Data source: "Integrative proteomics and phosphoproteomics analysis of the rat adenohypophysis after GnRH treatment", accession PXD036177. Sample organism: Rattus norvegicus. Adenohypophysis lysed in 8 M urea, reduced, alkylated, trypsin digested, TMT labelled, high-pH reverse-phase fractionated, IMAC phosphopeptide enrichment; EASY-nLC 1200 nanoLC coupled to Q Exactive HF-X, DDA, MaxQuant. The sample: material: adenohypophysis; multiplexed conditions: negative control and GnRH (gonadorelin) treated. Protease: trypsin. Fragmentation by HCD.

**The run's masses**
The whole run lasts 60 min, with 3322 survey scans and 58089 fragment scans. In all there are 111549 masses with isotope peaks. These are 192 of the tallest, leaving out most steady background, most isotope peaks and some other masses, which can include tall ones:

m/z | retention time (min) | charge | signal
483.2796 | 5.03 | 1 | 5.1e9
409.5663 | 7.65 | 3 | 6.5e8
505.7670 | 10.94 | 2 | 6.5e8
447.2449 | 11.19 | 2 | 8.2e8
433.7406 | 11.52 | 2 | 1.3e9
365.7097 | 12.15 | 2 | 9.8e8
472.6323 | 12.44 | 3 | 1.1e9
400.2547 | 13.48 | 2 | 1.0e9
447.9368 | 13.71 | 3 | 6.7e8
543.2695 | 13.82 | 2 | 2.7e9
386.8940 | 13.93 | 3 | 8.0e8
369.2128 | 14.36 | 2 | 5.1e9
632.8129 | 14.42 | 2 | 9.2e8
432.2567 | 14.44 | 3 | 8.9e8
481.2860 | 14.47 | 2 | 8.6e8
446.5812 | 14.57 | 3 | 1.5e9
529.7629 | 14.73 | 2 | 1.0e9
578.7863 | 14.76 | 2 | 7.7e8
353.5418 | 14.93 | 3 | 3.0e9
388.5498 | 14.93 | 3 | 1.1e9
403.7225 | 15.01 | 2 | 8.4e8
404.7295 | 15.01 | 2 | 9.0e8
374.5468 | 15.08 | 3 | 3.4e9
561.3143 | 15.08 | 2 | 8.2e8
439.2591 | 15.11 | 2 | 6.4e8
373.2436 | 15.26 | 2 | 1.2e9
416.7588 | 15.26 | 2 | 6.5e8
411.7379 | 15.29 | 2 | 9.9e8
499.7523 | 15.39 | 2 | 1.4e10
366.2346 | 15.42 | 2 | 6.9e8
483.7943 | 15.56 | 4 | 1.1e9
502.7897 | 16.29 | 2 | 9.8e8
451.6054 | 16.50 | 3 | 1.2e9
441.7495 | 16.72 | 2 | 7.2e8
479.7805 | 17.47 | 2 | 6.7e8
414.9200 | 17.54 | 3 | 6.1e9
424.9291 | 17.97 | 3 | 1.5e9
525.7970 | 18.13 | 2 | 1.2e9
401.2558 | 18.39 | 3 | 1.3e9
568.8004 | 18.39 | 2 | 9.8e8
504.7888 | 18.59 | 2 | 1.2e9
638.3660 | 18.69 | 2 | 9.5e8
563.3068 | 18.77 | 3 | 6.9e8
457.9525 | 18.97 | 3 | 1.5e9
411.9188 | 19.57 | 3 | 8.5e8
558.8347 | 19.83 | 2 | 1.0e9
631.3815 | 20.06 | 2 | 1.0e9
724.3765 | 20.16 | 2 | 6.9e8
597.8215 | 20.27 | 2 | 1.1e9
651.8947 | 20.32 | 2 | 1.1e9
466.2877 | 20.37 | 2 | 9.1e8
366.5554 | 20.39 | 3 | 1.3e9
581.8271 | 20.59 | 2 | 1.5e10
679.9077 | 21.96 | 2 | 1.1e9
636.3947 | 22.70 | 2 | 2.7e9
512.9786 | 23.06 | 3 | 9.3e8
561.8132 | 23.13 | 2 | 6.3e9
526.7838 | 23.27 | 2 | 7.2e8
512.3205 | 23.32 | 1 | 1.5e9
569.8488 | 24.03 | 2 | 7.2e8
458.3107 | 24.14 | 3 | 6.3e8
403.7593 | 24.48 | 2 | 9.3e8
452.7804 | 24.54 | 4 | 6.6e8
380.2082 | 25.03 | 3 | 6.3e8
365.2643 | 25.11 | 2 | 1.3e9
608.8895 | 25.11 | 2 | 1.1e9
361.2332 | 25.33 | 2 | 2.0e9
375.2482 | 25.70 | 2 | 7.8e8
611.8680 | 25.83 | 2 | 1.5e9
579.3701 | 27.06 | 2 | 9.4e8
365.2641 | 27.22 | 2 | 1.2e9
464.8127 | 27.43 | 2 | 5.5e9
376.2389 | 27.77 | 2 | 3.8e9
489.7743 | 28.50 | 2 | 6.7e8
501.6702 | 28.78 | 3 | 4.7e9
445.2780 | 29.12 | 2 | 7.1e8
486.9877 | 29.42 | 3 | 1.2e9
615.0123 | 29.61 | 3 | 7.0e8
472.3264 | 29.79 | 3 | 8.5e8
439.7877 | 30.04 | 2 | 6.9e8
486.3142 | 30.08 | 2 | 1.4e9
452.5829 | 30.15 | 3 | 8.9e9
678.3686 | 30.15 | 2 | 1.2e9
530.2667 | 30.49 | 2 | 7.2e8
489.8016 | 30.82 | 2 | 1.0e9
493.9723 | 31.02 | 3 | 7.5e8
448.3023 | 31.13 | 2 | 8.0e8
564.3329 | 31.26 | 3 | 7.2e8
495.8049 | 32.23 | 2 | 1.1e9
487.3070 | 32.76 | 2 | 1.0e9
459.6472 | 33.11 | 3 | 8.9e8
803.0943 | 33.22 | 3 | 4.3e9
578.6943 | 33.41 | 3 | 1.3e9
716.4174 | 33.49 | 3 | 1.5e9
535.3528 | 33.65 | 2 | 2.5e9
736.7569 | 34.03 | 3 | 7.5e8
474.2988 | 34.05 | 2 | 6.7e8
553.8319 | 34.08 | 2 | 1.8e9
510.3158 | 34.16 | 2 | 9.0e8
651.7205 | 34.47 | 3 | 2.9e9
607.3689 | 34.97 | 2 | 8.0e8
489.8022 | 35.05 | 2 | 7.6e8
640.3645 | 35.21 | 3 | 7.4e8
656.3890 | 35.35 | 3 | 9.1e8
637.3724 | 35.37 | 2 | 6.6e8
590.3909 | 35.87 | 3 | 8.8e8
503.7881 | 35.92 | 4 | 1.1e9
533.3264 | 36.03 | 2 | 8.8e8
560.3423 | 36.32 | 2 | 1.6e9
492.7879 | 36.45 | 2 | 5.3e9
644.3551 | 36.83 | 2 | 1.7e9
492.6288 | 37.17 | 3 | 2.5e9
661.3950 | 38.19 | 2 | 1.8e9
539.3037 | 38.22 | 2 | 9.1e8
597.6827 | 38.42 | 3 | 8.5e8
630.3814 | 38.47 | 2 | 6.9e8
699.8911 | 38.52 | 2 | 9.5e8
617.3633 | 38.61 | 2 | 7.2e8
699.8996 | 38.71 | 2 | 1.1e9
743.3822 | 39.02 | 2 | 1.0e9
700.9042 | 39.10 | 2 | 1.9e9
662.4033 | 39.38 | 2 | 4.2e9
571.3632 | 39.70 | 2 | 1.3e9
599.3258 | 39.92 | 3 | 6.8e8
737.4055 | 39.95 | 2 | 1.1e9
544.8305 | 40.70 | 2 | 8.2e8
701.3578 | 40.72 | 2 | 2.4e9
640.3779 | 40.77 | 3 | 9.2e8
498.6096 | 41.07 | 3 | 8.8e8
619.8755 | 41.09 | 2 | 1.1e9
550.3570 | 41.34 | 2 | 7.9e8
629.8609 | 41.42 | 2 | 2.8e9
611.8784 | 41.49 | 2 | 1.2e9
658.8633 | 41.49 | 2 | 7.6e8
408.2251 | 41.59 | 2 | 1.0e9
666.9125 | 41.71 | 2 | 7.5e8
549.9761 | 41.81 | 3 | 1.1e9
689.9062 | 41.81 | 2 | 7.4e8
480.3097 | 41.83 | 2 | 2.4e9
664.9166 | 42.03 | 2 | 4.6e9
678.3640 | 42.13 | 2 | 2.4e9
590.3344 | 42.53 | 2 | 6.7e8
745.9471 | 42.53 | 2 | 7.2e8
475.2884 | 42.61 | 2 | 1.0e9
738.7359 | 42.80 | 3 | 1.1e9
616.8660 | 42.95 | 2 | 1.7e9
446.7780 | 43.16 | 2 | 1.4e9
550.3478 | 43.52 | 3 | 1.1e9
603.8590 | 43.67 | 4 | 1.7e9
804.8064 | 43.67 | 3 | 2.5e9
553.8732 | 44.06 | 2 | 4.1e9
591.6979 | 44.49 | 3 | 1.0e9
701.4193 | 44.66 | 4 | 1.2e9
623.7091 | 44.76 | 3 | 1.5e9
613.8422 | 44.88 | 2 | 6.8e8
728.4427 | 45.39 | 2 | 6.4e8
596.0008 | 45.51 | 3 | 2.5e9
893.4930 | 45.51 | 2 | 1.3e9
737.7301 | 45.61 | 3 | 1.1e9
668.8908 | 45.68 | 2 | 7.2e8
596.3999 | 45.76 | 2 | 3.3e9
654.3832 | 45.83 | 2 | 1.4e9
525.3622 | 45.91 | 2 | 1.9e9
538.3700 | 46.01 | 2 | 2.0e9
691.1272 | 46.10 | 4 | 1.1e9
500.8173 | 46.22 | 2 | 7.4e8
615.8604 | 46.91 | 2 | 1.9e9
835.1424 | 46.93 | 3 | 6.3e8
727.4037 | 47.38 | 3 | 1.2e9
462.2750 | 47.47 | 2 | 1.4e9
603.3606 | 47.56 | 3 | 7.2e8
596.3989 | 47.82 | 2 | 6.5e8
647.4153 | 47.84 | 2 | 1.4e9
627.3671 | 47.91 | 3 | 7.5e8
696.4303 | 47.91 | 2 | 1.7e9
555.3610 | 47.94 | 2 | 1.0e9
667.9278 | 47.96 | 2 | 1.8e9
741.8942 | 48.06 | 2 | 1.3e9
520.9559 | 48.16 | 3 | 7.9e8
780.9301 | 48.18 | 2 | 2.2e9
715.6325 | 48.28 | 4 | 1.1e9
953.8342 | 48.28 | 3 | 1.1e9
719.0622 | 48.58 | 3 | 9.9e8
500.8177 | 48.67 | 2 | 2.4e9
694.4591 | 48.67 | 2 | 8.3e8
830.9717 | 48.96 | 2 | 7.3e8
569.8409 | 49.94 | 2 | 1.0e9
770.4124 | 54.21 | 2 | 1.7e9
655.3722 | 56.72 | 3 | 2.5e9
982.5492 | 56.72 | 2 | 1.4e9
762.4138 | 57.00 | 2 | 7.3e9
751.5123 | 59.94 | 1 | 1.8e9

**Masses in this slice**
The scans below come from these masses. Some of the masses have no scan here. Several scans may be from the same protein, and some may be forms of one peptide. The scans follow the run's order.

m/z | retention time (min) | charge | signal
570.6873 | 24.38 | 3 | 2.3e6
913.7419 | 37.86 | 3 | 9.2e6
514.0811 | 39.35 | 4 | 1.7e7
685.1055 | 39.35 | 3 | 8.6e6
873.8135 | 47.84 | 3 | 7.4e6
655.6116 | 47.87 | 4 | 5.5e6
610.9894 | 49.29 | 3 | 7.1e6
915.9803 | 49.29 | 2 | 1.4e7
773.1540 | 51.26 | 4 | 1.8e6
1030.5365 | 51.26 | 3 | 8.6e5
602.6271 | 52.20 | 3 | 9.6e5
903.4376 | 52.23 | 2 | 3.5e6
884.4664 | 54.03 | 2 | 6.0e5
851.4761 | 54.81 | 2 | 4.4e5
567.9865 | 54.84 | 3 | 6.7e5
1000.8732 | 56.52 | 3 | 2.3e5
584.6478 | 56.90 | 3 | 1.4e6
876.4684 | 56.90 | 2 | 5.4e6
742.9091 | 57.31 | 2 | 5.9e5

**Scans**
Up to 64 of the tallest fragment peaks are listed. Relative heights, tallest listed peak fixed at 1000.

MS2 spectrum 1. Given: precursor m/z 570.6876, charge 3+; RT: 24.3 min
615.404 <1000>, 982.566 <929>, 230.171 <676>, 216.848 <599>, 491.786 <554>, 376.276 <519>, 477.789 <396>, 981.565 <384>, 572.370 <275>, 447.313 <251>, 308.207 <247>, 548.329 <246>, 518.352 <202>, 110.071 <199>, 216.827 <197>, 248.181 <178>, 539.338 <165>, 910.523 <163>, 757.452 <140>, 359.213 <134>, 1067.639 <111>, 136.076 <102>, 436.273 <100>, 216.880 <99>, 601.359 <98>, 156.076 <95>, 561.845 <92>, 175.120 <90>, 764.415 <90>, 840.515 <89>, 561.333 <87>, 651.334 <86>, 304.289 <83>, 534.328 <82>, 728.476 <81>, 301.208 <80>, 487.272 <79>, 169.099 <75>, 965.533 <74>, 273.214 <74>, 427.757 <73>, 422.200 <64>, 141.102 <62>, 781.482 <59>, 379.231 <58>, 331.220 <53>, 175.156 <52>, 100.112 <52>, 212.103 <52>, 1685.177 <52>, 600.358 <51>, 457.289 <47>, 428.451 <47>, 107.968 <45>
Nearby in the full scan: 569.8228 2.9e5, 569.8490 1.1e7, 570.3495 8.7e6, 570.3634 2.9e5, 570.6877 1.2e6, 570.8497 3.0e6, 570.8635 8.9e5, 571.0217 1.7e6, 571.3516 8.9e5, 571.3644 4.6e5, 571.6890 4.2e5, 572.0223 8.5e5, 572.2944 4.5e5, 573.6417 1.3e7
Suggested sequence: (tmt)-RVTGNPQLPAAK(tmt) 99%
Peak annotations: 141.10 -> PA-28 internal | 169.10 -> PA internal | 212.10 -> NP internal | 230.17 -> intact tag | 308.21 -> y4(2+) | 376.28 -> y1 | 379.23 -> b5(2+) | 427.76 -> b6(2+) | 447.31 -> y2 | 491.79 -> b7(2+) | 518.35 -> y3 | 534.33 -> y8(2+) | 548.33 -> b8(2+) | 615.40 -> y4 | 757.45 -> b5 | 965.53 -> b7-17 | 982.57 -> b7 | 1067.64 -> y8

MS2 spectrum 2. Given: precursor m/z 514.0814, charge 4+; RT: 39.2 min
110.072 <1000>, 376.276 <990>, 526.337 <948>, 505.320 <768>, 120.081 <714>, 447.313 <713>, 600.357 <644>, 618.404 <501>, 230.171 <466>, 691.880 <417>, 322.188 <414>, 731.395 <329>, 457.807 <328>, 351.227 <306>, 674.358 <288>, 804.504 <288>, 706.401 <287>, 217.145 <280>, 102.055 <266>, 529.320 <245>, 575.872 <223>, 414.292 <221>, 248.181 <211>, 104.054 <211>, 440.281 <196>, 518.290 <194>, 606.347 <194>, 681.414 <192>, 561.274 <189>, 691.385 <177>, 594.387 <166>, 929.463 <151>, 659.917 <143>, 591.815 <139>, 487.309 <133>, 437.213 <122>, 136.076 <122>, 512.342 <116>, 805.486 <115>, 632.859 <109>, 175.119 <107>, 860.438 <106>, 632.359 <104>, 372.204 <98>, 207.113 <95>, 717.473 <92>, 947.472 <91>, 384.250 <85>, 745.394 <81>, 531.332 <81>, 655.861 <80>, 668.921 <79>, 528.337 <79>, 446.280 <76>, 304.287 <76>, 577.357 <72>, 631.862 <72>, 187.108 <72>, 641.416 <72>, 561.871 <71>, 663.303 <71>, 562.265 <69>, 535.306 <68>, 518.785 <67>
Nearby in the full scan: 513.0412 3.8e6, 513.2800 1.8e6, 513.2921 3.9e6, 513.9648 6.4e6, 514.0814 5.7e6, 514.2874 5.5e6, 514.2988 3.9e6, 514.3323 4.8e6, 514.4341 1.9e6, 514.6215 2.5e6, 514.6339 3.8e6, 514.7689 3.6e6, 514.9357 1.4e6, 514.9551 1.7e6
Suggested sequence: (tmt)-VK(tmt)VEHVVSVLEK(tmt) 99%
Peak annotations: 102.06 -> immonium E | 110.07 -> immonium H | 230.17 -> intact tag | 351.23 -> b5(3+) | 376.28 -> y1 | 384.25 -> b6(3+) | 446.28 -> b8(3+) | 457.81 -> b4(2+) | 487.31 -> y2-18 | 505.32 -> y2 | 526.34 -> b5(2+) | 575.87 -> b6(2+) | 618.40 -> y3 | 659.92 -> b8-18(2+) | 668.92 -> b8(2+) | 717.47 -> y4 | 804.50 -> y5
Likely interfering peptide: (tmt)-EAVAMESFAK(tmt), 3+, precursor 514.29. Ions: 447.31 -> y2 | 529.32 -> b3 | 600.36 -> b4 | 681.41 -> y4 | 731.40 -> b5 | 860.44 -> b6 | 947.47 -> b7

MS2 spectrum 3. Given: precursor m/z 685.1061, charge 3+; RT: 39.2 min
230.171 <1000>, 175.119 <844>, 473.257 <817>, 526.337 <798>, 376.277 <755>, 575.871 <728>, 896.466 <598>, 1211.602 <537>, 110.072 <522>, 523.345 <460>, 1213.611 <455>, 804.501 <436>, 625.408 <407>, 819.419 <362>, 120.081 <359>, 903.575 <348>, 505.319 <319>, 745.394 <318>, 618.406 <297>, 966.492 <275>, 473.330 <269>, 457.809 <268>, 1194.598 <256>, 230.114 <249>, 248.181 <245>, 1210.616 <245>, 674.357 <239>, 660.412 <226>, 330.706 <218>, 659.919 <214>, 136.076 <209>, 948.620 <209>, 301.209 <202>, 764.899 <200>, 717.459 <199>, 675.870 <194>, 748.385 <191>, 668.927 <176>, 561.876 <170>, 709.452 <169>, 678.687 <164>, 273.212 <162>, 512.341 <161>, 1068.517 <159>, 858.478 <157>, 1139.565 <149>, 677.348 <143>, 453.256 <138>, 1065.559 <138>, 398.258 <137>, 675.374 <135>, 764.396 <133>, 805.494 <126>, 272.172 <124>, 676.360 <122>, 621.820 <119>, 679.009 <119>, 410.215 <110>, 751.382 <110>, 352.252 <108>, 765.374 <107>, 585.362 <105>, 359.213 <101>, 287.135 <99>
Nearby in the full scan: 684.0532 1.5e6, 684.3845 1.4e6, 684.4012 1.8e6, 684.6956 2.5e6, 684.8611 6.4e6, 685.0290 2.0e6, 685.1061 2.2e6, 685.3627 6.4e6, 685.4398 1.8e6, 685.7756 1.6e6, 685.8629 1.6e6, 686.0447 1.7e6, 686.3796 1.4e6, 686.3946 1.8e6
Same neutral mass as scan 2, at another charge and at about the same time. Shared peaks include that scan's b4(2+), b5(2+), b6(2+), b8(2+), y1, y2, y3 and y5.
Suggested sequence: (tmt)-VK(tmt)VEHVVSVLEK(tmt) 99%
Peak annotations: 110.07 -> immonium H | 230.17 -> intact tag | 376.28 -> y1 | 457.81 -> b4(2+) | 505.32 -> y2 | 526.34 -> b5(2+) | 575.87 -> b6(2+) | 618.41 -> y3 | 625.41 -> b7(2+) | 659.92 -> b8-18(2+) | 660.41 -> b8-17(2+) | 668.93 -> b8(2+) | 709.45 -> b9-18(2+) | 804.50 -> y5 | 903.58 -> y6
Likely interfering peptide: (tmt)-AGDFGAAFVER, 2+, precursor 684.86. Ions: 175.12 -> y1 | 473.26 -> b3 | 677.35 -> b5 | 748.39 -> b6 | 819.42 -> b7 | 896.47 -> y8 | 966.49 -> b8 | 1065.56 -> b9 | 1068.52 -> y10 | 1194.60 -> b10

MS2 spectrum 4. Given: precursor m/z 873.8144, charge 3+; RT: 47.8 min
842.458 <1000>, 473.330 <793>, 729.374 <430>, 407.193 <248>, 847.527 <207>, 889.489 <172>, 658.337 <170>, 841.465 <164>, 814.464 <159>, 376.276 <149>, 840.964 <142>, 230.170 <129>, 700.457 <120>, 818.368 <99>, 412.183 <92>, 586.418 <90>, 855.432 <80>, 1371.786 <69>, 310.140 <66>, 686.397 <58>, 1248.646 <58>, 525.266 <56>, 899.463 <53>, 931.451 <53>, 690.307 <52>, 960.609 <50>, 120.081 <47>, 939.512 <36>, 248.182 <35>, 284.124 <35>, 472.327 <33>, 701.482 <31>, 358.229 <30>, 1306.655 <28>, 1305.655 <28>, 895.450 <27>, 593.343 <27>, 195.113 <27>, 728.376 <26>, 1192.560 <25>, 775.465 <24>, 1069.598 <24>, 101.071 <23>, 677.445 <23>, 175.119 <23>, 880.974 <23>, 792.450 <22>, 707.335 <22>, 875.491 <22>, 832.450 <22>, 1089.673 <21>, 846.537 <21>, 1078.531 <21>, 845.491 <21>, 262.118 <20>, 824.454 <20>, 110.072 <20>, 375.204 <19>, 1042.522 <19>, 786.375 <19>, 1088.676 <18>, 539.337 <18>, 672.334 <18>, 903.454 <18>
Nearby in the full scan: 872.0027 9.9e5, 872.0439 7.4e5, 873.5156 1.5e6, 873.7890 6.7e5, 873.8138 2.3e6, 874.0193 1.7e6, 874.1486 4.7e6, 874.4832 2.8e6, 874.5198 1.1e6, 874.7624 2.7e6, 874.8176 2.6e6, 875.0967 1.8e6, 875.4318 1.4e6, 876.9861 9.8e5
Suggested sequence: (tmt)-QGQDAIPPPDPGEQIFNLPK(tmt) 99%
Peak annotations: 101.07 -> immonium Q | 120.08 -> immonium F | 195.11 -> PP internal | 230.17 -> intact tag | 262.12 -> FN internal | 284.12 -> PGE internal | 310.14 -> PPD internal | 358.23 -> b1 | 375.20 -> IFN internal | 376.28 -> y1 | 407.19 -> PPPD internal | 412.18 -> PGEQ internal | 473.33 -> y2 | 525.27 -> PGEQI internal | 586.42 -> y3 | 658.34 -> b4 | 672.33 -> PGEQIF internal | 686.40 -> y10(2+) | 700.46 -> y4 | 729.37 -> b5 | 814.46 -> a6 | 824.45 -> b6-18 | 832.45 -> y13-17(2+) | 840.96 -> y13(2+) | 841.47 -> y13(2+) isotope | 842.46 -> b6 | 847.53 -> y5 | 880.97 -> y14-17(2+) | 889.49 -> y14(2+) | 939.51 -> b7 | 960.61 -> y6 | 1088.68 -> y7 | 1089.67 -> y7 isotope | 1248.65 -> b10 | 1371.79 -> y10

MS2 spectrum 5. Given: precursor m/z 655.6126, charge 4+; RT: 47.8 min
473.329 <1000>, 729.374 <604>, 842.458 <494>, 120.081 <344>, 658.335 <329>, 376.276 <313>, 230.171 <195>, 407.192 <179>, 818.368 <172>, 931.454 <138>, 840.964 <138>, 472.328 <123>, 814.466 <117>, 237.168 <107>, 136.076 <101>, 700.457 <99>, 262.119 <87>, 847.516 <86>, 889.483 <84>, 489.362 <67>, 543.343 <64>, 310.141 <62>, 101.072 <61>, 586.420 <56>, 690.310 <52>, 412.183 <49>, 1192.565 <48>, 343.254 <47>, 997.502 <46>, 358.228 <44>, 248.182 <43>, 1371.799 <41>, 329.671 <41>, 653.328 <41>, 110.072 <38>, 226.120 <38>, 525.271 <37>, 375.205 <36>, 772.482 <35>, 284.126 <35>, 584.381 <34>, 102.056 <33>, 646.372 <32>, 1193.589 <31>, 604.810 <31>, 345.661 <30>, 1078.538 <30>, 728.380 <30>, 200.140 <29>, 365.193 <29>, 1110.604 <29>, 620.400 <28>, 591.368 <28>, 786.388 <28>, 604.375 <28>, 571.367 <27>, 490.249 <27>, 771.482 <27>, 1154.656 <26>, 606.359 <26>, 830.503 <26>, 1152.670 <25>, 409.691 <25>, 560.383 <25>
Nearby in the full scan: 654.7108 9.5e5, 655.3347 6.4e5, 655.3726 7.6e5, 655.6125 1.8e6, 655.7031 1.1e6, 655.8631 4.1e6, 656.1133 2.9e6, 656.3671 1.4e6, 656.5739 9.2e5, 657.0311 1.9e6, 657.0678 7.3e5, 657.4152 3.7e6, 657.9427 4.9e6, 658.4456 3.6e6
Same neutral mass as scan 4, in a different charge state and at about the same time. Shared peaks include that scan's b4, b5, b6, y1, y2, y4, y13(2+) and y14(2+).
Suggested sequence: (tmt)-QGQDAIPPPDPGEQIFNLPK(tmt) 99%
Peak annotations: 101.07 -> immonium Q | 102.06 -> immonium E | 120.08 -> immonium F | 230.17 -> intact tag | 237.17 -> y2(2+) | 262.12 -> FN internal | 284.13 -> PGE internal | 310.14 -> PPD internal | 358.23 -> b1 | 375.21 -> IFN internal | 376.28 -> y1 | 407.19 -> PPPD internal | 412.18 -> PGEQ internal | 473.33 -> y2 | 525.27 -> PGEQI internal | 658.34 -> b4 | 700.46 -> y4 | 729.37 -> b5 | 814.47 -> a6 | 830.50 -> y5-17 | 840.96 -> y13(2+) | 842.46 -> b6 | 889.48 -> y14(2+)

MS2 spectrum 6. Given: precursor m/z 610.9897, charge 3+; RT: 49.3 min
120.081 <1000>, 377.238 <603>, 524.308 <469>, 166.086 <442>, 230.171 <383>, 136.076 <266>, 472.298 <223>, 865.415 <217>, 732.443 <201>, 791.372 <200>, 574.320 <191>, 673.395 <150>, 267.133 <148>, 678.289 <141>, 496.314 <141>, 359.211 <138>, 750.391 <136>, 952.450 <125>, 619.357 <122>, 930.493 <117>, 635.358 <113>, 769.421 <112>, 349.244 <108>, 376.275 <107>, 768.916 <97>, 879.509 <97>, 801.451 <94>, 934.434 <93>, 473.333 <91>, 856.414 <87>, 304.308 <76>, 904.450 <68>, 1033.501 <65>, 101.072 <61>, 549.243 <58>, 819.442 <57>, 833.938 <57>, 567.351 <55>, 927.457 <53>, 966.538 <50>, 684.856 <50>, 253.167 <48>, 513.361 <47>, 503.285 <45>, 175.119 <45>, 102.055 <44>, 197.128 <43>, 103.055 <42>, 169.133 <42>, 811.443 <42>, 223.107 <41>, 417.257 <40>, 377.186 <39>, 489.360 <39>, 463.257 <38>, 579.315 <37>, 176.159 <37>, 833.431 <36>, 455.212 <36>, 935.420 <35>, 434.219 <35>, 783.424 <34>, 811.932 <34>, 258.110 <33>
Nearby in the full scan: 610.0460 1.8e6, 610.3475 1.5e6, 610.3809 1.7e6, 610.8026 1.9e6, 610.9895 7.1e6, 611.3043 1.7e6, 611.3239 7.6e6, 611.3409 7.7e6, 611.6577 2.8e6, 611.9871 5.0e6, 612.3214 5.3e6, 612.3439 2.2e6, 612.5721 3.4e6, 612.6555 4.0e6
Suggested sequence: (tmt)-EIYDDSFIRPVTF 99%
Peak annotations: 102.06 -> immonium E | 120.08 -> immonium F | 136.08 -> immonium Y | 166.09 -> y1 | 169.13 -> PV-28 internal | 197.13 -> PV internal | 230.17 -> intact tag | 267.13 -> y2 | 359.21 -> b1 | 463.26 -> y4 | 472.30 -> b2 | 619.36 -> y5 | 635.36 -> b3 | 684.86 -> b9(2+) | 732.44 -> y6 | 750.39 -> b4 | 833.43 -> b12(2+) | 833.94 -> b12(2+) isotope | 865.42 -> b5 | 879.51 -> y7 | 934.43 -> b6-18 | 952.45 -> b6 | 966.54 -> y8

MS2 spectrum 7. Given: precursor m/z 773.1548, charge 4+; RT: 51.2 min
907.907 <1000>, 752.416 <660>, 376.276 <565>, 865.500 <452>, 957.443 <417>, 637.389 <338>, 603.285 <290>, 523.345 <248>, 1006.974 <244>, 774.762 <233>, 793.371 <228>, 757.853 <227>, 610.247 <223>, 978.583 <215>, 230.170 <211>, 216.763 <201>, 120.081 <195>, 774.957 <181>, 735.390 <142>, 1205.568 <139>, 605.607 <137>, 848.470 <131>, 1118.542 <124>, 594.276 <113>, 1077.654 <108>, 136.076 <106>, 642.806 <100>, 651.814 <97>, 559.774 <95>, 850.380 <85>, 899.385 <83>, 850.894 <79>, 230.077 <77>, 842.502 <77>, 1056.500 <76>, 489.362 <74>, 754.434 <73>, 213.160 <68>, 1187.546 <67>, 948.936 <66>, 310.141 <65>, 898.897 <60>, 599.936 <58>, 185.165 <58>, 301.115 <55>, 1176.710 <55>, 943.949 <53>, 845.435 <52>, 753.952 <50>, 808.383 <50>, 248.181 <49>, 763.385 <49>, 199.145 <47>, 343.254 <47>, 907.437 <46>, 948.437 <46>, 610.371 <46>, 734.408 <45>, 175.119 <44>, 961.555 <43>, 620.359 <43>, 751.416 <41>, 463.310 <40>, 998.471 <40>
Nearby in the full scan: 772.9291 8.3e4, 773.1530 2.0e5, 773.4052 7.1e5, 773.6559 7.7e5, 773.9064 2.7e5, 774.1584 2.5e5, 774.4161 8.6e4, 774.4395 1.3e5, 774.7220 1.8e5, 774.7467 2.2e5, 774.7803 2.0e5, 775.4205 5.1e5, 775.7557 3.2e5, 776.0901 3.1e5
Suggested sequence: (tmt)-IYSHDGTDSPPDANDVVVILN(deam)NFK(tmt) 95%
Peak annotations: 120.08 -> immonium F | 136.08 -> immonium Y | 185.17 -> VI-28 internal | 199.15 -> VV internal | 213.16 -> VI internal | 230.08 -> ND internal | 230.17 -> intact tag | 301.12 -> DAN internal | 310.14 -> PPD internal | 343.25 -> b1 | 376.28 -> y1 | 523.35 -> y2 | 559.77 -> b8(2+) | 594.28 -> b9-18(2+) | 603.29 -> b9(2+) | 610.25 -> PPDAND internal | 620.36 -> y3-17 | 637.39 -> y3 | 642.81 -> b10-18(2+) | 651.81 -> b10(2+) | 734.41 -> y4-18 | 735.39 -> y4-17 | 752.42 -> y4 | 757.85 -> b12(2+) | 793.37 -> b13(2+) | 845.44 -> b5 | 848.47 -> y5-17 | 865.50 -> y5 | 898.90 -> b15-18(2+) | 899.39 -> b15-17(2+) | 907.91 -> b15(2+) | 948.44 -> b16-18(2+) | 948.94 -> b16-17(2+) | 957.44 -> b16(2+) | 961.56 -> y6-17 | 978.58 -> y6 | 998.47 -> b17-17(2+) | 1006.97 -> b17(2+) | 1056.50 -> b18(2+) | 1077.65 -> y7 | 1118.54 -> b8 | 1176.71 -> y8 | 1187.55 -> b9-18 | 1205.57 -> b9

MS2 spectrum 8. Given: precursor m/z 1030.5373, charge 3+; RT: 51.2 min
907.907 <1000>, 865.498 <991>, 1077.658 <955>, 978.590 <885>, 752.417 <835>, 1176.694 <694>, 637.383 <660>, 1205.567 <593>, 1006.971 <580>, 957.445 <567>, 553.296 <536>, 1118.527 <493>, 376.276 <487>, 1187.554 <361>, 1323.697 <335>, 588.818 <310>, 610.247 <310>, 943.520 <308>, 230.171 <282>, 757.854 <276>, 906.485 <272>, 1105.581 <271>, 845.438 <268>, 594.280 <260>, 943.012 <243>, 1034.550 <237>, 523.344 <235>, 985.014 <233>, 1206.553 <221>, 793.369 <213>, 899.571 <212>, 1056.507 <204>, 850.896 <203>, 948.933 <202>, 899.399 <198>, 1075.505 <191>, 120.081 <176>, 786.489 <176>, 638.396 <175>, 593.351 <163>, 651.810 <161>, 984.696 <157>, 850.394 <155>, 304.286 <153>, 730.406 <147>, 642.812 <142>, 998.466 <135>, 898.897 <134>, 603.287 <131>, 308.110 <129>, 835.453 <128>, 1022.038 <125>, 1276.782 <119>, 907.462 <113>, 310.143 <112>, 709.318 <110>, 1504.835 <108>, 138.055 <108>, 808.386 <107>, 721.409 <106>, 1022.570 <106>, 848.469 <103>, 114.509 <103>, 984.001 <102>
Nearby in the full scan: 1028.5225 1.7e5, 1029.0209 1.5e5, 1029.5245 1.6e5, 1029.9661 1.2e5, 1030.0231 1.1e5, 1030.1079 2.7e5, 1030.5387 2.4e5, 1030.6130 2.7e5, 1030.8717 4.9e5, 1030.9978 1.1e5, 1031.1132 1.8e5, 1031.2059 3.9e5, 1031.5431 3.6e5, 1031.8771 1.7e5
The same neutral mass as scan 7, in a different charge state and at about the same time. Recurring here: scan 7's b18(2+), y1, y2, y3, y4, y5, y6 and y7.
Suggested sequence: (tmt)-IYSHDGTDSPPDANDVVVILN(deam)NFK(tmt) 95%
Peak annotations: 120.08 -> immonium F | 230.17 -> intact tag | 310.14 -> PPD internal | 376.28 -> y1 | 523.34 -> y2 | 593.35 -> b3 | 594.28 -> b9-18(2+) | 603.29 -> b9(2+) | 610.25 -> PPDAND internal | 637.38 -> y3 | 638.40 -> y9(2+) | 642.81 -> b10-18(2+) | 651.81 -> b10(2+) | 730.41 -> b4 | 752.42 -> y4 | 757.85 -> b12(2+) | 793.37 -> b13(2+) | 845.44 -> b5 | 848.47 -> y5-17 | 850.39 -> b14(2+) | 850.90 -> b14(2+) isotope | 865.50 -> y5 | 898.90 -> b15-18(2+) | 899.40 -> b15-17(2+) | 907.91 -> b15(2+) | 943.01 -> y15(2+) | 943.52 -> y15(2+) isotope | 948.93 -> b16-17(2+) | 957.45 -> b16(2+) | 978.59 -> y6 | 998.47 -> b17-17(2+) | 1006.97 -> b17(2+) | 1056.51 -> b18(2+) | 1077.66 -> y7 | 1118.53 -> b8 | 1187.55 -> b9-18 | 1205.57 -> b9 | 1504.84 -> y11

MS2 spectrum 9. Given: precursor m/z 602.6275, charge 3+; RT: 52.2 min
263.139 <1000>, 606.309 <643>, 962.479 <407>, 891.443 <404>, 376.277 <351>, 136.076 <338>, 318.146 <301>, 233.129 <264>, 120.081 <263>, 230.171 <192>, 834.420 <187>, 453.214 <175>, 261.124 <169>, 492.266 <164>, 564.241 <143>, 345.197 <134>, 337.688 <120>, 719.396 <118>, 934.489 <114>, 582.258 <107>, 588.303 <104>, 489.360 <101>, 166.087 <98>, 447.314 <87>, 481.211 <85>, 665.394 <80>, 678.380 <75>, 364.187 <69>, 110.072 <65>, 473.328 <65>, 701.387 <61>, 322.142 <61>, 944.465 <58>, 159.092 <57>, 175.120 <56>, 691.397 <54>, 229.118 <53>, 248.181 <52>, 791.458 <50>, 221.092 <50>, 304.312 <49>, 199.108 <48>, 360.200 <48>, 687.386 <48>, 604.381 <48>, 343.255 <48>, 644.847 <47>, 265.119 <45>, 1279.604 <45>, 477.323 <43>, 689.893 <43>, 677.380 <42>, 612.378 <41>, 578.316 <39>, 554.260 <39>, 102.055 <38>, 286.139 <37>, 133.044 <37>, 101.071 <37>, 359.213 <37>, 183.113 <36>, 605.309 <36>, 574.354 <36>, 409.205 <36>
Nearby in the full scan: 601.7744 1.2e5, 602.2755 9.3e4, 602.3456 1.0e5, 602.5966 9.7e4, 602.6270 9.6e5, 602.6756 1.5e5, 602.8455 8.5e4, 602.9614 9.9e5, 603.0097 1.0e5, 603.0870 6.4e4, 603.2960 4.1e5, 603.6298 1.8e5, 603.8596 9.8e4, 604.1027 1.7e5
Suggested sequence: (tmt)-DFNLDGAPYGYTPF 99%
Peak annotations: 120.08 -> immonium F | 136.08 -> immonium Y | 166.09 -> y1 | 199.11 -> TP internal | 221.09 -> YG internal | 229.12 -> LD internal | 230.17 -> intact tag | 233.13 -> PY-28 internal | 261.12 -> PY internal | 263.14 -> y2 | 265.12 -> YT internal | 286.14 -> LDG internal | 318.15 -> PYG internal | 322.14 -> GYT internal | 345.20 -> b1 | 364.19 -> y3 | 481.21 -> PYGY internal | 492.27 -> b2 | 578.32 -> a3 | 582.26 -> PYGYT internal | 588.30 -> b3-18 | 606.31 -> b3 | 691.40 -> a4 | 701.39 -> b4-18 | 719.40 -> b4 | 834.42 -> b5 | 891.44 -> b6 | 934.49 -> a7 | 944.47 -> b7-18 | 962.48 -> b7

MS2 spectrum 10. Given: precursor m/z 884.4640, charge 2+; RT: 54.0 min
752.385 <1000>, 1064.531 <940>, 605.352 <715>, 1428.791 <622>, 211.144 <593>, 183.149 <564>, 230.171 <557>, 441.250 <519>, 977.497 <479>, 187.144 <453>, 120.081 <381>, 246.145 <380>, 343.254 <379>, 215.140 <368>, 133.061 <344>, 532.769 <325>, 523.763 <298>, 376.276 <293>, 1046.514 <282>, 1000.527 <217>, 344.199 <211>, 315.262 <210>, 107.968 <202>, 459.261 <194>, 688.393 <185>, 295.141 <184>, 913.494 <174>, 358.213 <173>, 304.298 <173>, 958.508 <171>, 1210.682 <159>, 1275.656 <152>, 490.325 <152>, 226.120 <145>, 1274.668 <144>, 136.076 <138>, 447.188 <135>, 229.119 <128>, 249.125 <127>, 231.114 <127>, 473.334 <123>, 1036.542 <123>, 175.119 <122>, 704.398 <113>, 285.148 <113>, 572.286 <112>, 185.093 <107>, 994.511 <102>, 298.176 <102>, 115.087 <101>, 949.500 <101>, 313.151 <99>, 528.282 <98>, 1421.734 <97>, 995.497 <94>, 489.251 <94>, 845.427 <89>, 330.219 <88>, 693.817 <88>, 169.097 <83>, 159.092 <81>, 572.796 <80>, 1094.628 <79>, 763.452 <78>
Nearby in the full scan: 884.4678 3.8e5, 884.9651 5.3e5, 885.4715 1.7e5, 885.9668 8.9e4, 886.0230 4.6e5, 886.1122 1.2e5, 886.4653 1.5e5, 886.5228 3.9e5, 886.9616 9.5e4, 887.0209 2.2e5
Suggested sequence: (tmt)-FLDM(ox)PQSPLFTLN 98%
Peak annotations: 120.08 -> immonium F | 133.06 -> y1 | 229.12 -> y2-17 | 230.17 -> intact tag | 246.15 -> y2 | 295.14 -> PQS-18 internal | 298.18 -> SPL internal | 313.15 -> PQS internal | 358.21 -> PLF internal | 459.26 -> PLFT internal | 490.33 -> b2 | 605.35 -> b3 | 688.39 -> b4-64 | 704.40 -> y6 | 752.39 -> b4 | 913.49 -> b6-64 | 949.50 -> a6 | 977.50 -> b6 | 1000.53 -> b7-64 | 1036.54 -> a7 | 1046.51 -> b7-18 | 1064.53 -> b7 | 1274.67 -> b9 | 1421.73 -> b10

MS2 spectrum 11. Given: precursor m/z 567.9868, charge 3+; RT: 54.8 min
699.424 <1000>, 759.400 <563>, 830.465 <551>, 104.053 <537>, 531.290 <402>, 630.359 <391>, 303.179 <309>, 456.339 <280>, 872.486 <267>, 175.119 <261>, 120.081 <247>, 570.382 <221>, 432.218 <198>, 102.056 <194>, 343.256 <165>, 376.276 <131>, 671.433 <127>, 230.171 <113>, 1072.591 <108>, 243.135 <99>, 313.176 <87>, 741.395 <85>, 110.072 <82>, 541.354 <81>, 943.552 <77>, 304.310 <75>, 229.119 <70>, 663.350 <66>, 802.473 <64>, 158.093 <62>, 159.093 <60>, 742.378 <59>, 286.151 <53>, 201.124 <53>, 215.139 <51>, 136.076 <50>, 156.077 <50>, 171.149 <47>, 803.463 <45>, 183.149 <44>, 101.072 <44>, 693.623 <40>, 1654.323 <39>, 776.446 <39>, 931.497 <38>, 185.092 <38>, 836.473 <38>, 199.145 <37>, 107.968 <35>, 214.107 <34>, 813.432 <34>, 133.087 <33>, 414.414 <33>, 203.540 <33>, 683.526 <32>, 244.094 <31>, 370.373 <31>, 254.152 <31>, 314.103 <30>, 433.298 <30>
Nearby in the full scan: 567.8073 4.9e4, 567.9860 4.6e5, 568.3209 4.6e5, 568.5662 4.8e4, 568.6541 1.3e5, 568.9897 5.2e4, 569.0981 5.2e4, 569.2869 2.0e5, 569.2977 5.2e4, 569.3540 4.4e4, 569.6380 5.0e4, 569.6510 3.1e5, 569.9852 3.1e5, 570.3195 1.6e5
Suggested sequence: (tmt)-ILNEMLEVVEQR 99%
Peak annotations: 101.07 -> immonium Q | 102.06 -> immonium E | 104.05 -> immonium M | 158.09 -> y1-17 | 171.15 -> VV-28 internal | 175.12 -> y1 | 199.15 -> VV internal | 201.12 -> EV-28 internal | 215.14 -> LE-28 internal | 229.12 -> EV internal | 230.17 -> intact tag | 243.14 -> LE internal | 244.09 -> NE internal | 286.15 -> y2-17 | 303.18 -> y2 | 343.26 -> b1 | 432.22 -> y3 | 456.34 -> b2 | 531.29 -> y4 | 570.38 -> b3 | 630.36 -> y5 | 671.43 -> a4 | 699.42 -> b4 | 741.40 -> y6-18 | 742.38 -> y6-17 | 759.40 -> y6 | 802.47 -> a5 | 813.43 -> b5-17 | 830.47 -> b5 | 872.49 -> y7 | 943.55 -> b6 | 1072.59 -> b7

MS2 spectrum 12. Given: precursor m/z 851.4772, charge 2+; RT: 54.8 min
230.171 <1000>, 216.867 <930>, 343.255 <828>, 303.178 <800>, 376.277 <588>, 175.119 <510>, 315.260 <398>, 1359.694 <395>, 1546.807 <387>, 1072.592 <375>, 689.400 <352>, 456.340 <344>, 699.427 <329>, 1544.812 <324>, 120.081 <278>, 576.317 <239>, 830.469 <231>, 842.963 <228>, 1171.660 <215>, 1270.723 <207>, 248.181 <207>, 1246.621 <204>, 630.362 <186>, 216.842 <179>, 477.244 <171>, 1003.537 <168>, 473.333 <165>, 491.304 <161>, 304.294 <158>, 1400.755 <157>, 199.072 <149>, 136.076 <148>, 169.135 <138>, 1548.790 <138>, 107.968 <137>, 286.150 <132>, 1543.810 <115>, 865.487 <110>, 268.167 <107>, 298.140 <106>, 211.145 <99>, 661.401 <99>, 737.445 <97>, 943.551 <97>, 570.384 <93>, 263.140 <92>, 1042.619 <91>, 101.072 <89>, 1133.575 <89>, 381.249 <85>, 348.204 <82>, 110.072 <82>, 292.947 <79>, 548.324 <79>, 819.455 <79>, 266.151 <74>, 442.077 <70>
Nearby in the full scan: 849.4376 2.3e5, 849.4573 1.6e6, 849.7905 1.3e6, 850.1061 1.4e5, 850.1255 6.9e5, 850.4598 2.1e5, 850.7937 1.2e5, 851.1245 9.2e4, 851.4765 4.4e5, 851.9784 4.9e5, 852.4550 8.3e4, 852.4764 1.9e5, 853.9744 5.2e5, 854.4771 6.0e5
Same neutral mass as scan 11, at another charge and at about the same time. Recurring here: that scan's b3, b4, b5, b6, b7, y1, y2 and y5.
Suggested sequence: (tmt)-ILNEMLEVVEQR 99%
Peak annotations: 101.07 -> immonium Q | 175.12 -> y1 | 230.17 -> intact tag | 286.15 -> y2-17 | 303.18 -> y2 | 315.26 -> a1 | 343.26 -> b1 | 456.34 -> b2 | 570.38 -> b3 | 630.36 -> y5 | 699.43 -> b4 | 830.47 -> b5 | 842.96 -> precursor-17(2+) | 943.55 -> b6 | 1003.54 -> y8 | 1072.59 -> b7 | 1171.66 -> b8 | 1246.62 -> y10 | 1270.72 -> b9 | 1359.69 -> y11

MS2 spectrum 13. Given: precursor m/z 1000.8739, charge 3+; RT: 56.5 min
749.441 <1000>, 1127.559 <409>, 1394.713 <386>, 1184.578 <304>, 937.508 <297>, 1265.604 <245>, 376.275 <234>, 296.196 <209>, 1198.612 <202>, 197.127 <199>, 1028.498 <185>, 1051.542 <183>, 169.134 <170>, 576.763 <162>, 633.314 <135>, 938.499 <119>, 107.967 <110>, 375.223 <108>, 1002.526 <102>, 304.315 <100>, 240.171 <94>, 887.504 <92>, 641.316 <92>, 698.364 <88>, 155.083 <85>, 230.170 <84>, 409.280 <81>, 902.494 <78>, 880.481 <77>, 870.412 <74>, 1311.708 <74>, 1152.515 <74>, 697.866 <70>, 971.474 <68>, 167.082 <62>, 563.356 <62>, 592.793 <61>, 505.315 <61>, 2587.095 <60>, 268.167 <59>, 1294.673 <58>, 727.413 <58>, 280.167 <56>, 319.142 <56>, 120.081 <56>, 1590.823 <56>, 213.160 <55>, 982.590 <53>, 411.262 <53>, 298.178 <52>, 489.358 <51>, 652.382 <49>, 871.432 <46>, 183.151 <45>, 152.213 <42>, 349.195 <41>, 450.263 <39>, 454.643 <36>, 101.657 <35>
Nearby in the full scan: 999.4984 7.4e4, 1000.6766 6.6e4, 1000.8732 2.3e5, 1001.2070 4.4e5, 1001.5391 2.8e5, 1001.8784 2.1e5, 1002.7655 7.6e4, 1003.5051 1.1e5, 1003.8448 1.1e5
Suggested sequence: (tmt)-GYYEQTGVGPLPVVLFNGMPFEK(tmt) 99%
Peak annotations: 120.08 -> immonium F | 155.08 -> GP internal | 169.13 -> PV-28 internal | 197.13 -> PV internal | 213.16 -> VL internal | 230.17 -> intact tag | 268.17 -> GPL internal | 296.20 -> PVV internal | 319.14 -> FNG internal | 375.22 -> y4(2+) | 376.28 -> y1 | 409.28 -> LPVV internal | 450.26 -> b2 | 505.32 -> y2 | 652.38 -> y3 | 749.44 -> y4 | 870.41 -> b5 | 880.48 -> y5 | 937.51 -> y6 | 971.47 -> b6 | 1028.50 -> b7 | 1051.54 -> y7 | 1127.56 -> b8 | 1184.58 -> b9 | 1198.61 -> y8 | 1294.67 -> y9-17 | 1311.71 -> y9 | 1394.71 -> b11 | 1590.82 -> b13

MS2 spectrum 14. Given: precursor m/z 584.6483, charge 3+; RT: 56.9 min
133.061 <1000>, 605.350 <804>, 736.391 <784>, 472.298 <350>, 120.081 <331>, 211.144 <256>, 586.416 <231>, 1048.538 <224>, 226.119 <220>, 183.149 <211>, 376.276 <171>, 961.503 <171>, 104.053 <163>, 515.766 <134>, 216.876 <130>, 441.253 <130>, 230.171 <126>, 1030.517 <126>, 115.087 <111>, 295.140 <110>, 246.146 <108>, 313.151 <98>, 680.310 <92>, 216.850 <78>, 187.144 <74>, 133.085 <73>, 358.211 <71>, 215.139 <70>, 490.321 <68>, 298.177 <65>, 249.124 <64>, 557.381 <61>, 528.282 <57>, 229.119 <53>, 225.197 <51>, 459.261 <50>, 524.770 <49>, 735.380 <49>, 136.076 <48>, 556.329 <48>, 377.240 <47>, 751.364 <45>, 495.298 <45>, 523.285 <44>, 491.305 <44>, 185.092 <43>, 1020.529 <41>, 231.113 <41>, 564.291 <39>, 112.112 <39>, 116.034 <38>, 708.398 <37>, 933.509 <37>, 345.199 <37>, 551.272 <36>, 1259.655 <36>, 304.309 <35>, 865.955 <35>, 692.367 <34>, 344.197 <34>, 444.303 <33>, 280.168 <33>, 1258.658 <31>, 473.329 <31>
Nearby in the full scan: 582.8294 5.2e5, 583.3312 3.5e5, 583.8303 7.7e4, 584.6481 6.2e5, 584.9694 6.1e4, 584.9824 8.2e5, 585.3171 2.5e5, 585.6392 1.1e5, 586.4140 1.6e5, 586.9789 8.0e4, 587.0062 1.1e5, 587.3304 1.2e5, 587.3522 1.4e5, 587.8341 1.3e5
Against scan 10, this peptide measures about 15.99 Da lighter. The peaks in common include scan 10's b2, b3, y1 and y2. Moved by the same mass: scan 10's b4 to 736.39, b6 to 961.50, b7 to 1048.54.
Suggested sequence: (tmt)-FLDMPQSPLFTLN 99%
Peak annotations: 104.05 -> immonium M | 116.03 -> y1-17 | 120.08 -> immonium F | 133.06 -> y1 | 183.15 -> PL-28 internal | 185.09 -> SP internal | 187.14 -> TL-28 internal | 211.14 -> PL internal | 215.14 -> TL internal | 226.12 -> PQ internal | 229.12 -> y2-17 | 230.17 -> intact tag | 231.11 -> FT-18 internal | 246.15 -> y2 | 249.12 -> FT internal | 280.17 -> SPL-18 internal | 295.14 -> PQS-18 internal | 298.18 -> SPL internal | 313.15 -> PQS internal | 358.21 -> PLF internal | 377.24 -> b1 | 459.26 -> PLFT internal | 490.32 -> b2 | 523.29 -> PQSPL internal | 605.35 -> b3 | 708.40 -> a4 | 736.39 -> b4 | 933.51 -> a6 | 961.50 -> b6 | 1030.52 -> b7-18 | 1048.54 -> b7

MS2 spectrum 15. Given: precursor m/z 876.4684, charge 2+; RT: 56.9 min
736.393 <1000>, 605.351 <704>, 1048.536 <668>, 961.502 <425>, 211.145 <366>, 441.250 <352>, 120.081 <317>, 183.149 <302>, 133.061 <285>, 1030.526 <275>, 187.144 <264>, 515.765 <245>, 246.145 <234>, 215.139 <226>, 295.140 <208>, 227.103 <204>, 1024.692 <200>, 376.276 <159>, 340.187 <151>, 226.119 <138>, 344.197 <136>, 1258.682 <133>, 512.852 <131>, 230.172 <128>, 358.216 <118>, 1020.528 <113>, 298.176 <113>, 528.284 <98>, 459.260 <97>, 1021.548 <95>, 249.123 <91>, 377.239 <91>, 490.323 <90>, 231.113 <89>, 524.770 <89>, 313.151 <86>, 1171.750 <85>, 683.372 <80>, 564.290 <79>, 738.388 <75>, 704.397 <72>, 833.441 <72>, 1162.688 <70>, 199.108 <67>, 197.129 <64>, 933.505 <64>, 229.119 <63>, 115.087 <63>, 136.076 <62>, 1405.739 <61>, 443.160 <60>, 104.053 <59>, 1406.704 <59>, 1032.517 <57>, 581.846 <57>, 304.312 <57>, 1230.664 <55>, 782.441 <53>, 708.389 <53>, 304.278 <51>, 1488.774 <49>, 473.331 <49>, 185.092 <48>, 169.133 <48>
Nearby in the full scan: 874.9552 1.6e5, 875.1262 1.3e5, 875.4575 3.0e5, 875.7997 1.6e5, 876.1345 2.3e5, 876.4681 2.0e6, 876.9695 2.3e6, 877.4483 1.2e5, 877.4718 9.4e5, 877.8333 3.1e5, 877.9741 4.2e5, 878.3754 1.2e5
The same neutral mass as scan 14, in a different charge state and at about the same time. Shared peaks include scan 14's b1, b2, b3, b4, b6, b7, y1 and y2.
Suggested sequence: (tmt)-FLDMPQSPLFTLN 99%
Peak annotations: 104.05 -> immonium M | 120.08 -> immonium F | 133.06 -> y1 | 183.15 -> PL-28 internal | 185.09 -> SP internal | 187.14 -> TL-28 internal | 197.13 -> TL-18 internal | 211.15 -> PL internal | 215.14 -> TL internal | 226.12 -> PQ internal | 229.12 -> y2-17 | 230.17 -> intact tag | 231.11 -> FT-18 internal | 246.15 -> y2 | 249.12 -> FT internal | 295.14 -> PQS-18 internal | 298.18 -> SPL internal | 313.15 -> PQS internal | 358.22 -> PLF internal | 377.24 -> b1 | 459.26 -> PLFT internal | 490.32 -> b2 | 605.35 -> b3 | 704.40 -> y6 | 736.39 -> b4 | 833.44 -> b5 | 933.51 -> a6 | 961.50 -> b6 | 1030.53 -> b7-18 | 1048.54 -> b7 | 1258.68 -> b9 | 1405.74 -> b10 | 1488.77 -> b11-18

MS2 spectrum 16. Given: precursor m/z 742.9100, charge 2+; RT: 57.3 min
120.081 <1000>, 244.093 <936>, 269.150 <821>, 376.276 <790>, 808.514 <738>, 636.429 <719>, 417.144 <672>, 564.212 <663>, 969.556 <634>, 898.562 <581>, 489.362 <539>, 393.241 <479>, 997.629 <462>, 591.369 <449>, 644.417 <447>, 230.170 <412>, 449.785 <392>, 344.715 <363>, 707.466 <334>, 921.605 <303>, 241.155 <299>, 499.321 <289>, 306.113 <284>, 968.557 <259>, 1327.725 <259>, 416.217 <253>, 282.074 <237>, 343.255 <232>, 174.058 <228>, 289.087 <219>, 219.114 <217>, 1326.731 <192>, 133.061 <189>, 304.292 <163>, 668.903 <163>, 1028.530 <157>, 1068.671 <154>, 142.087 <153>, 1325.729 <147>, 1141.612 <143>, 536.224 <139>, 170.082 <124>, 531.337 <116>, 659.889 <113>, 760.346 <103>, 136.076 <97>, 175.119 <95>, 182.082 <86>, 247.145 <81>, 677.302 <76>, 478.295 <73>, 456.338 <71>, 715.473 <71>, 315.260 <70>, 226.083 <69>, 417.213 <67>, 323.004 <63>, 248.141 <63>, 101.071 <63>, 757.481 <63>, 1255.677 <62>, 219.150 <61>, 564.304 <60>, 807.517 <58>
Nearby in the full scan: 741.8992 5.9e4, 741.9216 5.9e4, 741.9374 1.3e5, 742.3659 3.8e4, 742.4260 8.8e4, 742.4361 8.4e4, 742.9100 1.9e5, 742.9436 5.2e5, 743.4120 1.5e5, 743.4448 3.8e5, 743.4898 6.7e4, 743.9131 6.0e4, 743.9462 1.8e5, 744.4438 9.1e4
Suggested sequence: (ac)-MDQFITAFLK(tmt) 99%
Peak annotations: 101.07 -> immonium Q | 120.08 -> immonium F | 174.06 -> b1 | 230.17 -> intact tag | 289.09 -> b2 | 376.28 -> y1 | 417.14 -> b3 | 489.36 -> y2 | 564.21 -> b4 | 636.43 -> y3 | 677.30 -> b5 | 707.47 -> y4 | 808.51 -> y5 | 921.61 -> y6 | 1068.67 -> y7

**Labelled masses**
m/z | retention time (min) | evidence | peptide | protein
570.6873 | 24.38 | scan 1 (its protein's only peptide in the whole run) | (tmt)-RVTGNPQLPAAK(tmt) | Paox (rests on one peptide)
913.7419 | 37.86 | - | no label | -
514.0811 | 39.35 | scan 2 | (tmt)-VK(tmt)VEHVVSVLEK(tmt) | Uggt1
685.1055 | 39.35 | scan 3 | (tmt)-VK(tmt)VEHVVSVLEK(tmt) | Uggt1
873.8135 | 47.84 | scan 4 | (tmt)-QGQDAIPPPDPGEQIFNLPK(tmt) | Mapre2
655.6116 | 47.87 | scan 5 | (tmt)-QGQDAIPPPDPGEQIFNLPK(tmt) | Mapre2
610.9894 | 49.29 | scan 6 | (tmt)-EIYDDSFIRPVTF | Uggt1
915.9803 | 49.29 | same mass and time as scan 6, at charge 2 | (tmt)-EIYDDSFIRPVTF | Uggt1
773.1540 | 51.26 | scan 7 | (tmt)-IYSHDGTDSPPDANDVVVILN(deam)NFK(tmt) | Uggt1
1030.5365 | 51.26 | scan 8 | (tmt)-IYSHDGTDSPPDANDVVVILN(deam)NFK(tmt) | Uggt1
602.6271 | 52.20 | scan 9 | (tmt)-DFNLDGAPYGYTPF | Uggt1
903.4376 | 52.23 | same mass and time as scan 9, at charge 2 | (tmt)-DFNLDGAPYGYTPF | Uggt1
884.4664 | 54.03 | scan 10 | (tmt)-FLDM(ox)PQSPLFTLN | Uggt1
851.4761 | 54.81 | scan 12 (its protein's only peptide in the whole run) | (tmt)-ILNEMLEVVEQR | Mical3 (rests on one peptide)
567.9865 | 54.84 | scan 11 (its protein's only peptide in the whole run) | (tmt)-ILNEMLEVVEQR | Mical3 (rests on one peptide)
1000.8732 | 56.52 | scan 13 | (tmt)-GYYEQTGVGPLPVVLFNGMPFEK(tmt) | Uggt1
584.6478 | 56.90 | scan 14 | (tmt)-FLDMPQSPLFTLN | Uggt1
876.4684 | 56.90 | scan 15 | (tmt)-FLDMPQSPLFTLN | Uggt1
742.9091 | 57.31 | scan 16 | (ac)-MDQFITAFLK(tmt) | Ifi47

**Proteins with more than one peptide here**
- Scans 2, 3, 6, 7, 8, 9, 10, 13, 14 and 15: 6 peptides of UDP-glucose:glycoprotein glucosyltransferase 1 (Uggt1, Q9JLA3). These scans cover residues 584-595, 621-643, 751-763, 1061-1073, 1178-1201 and 1372-1385 of its 1551 residues.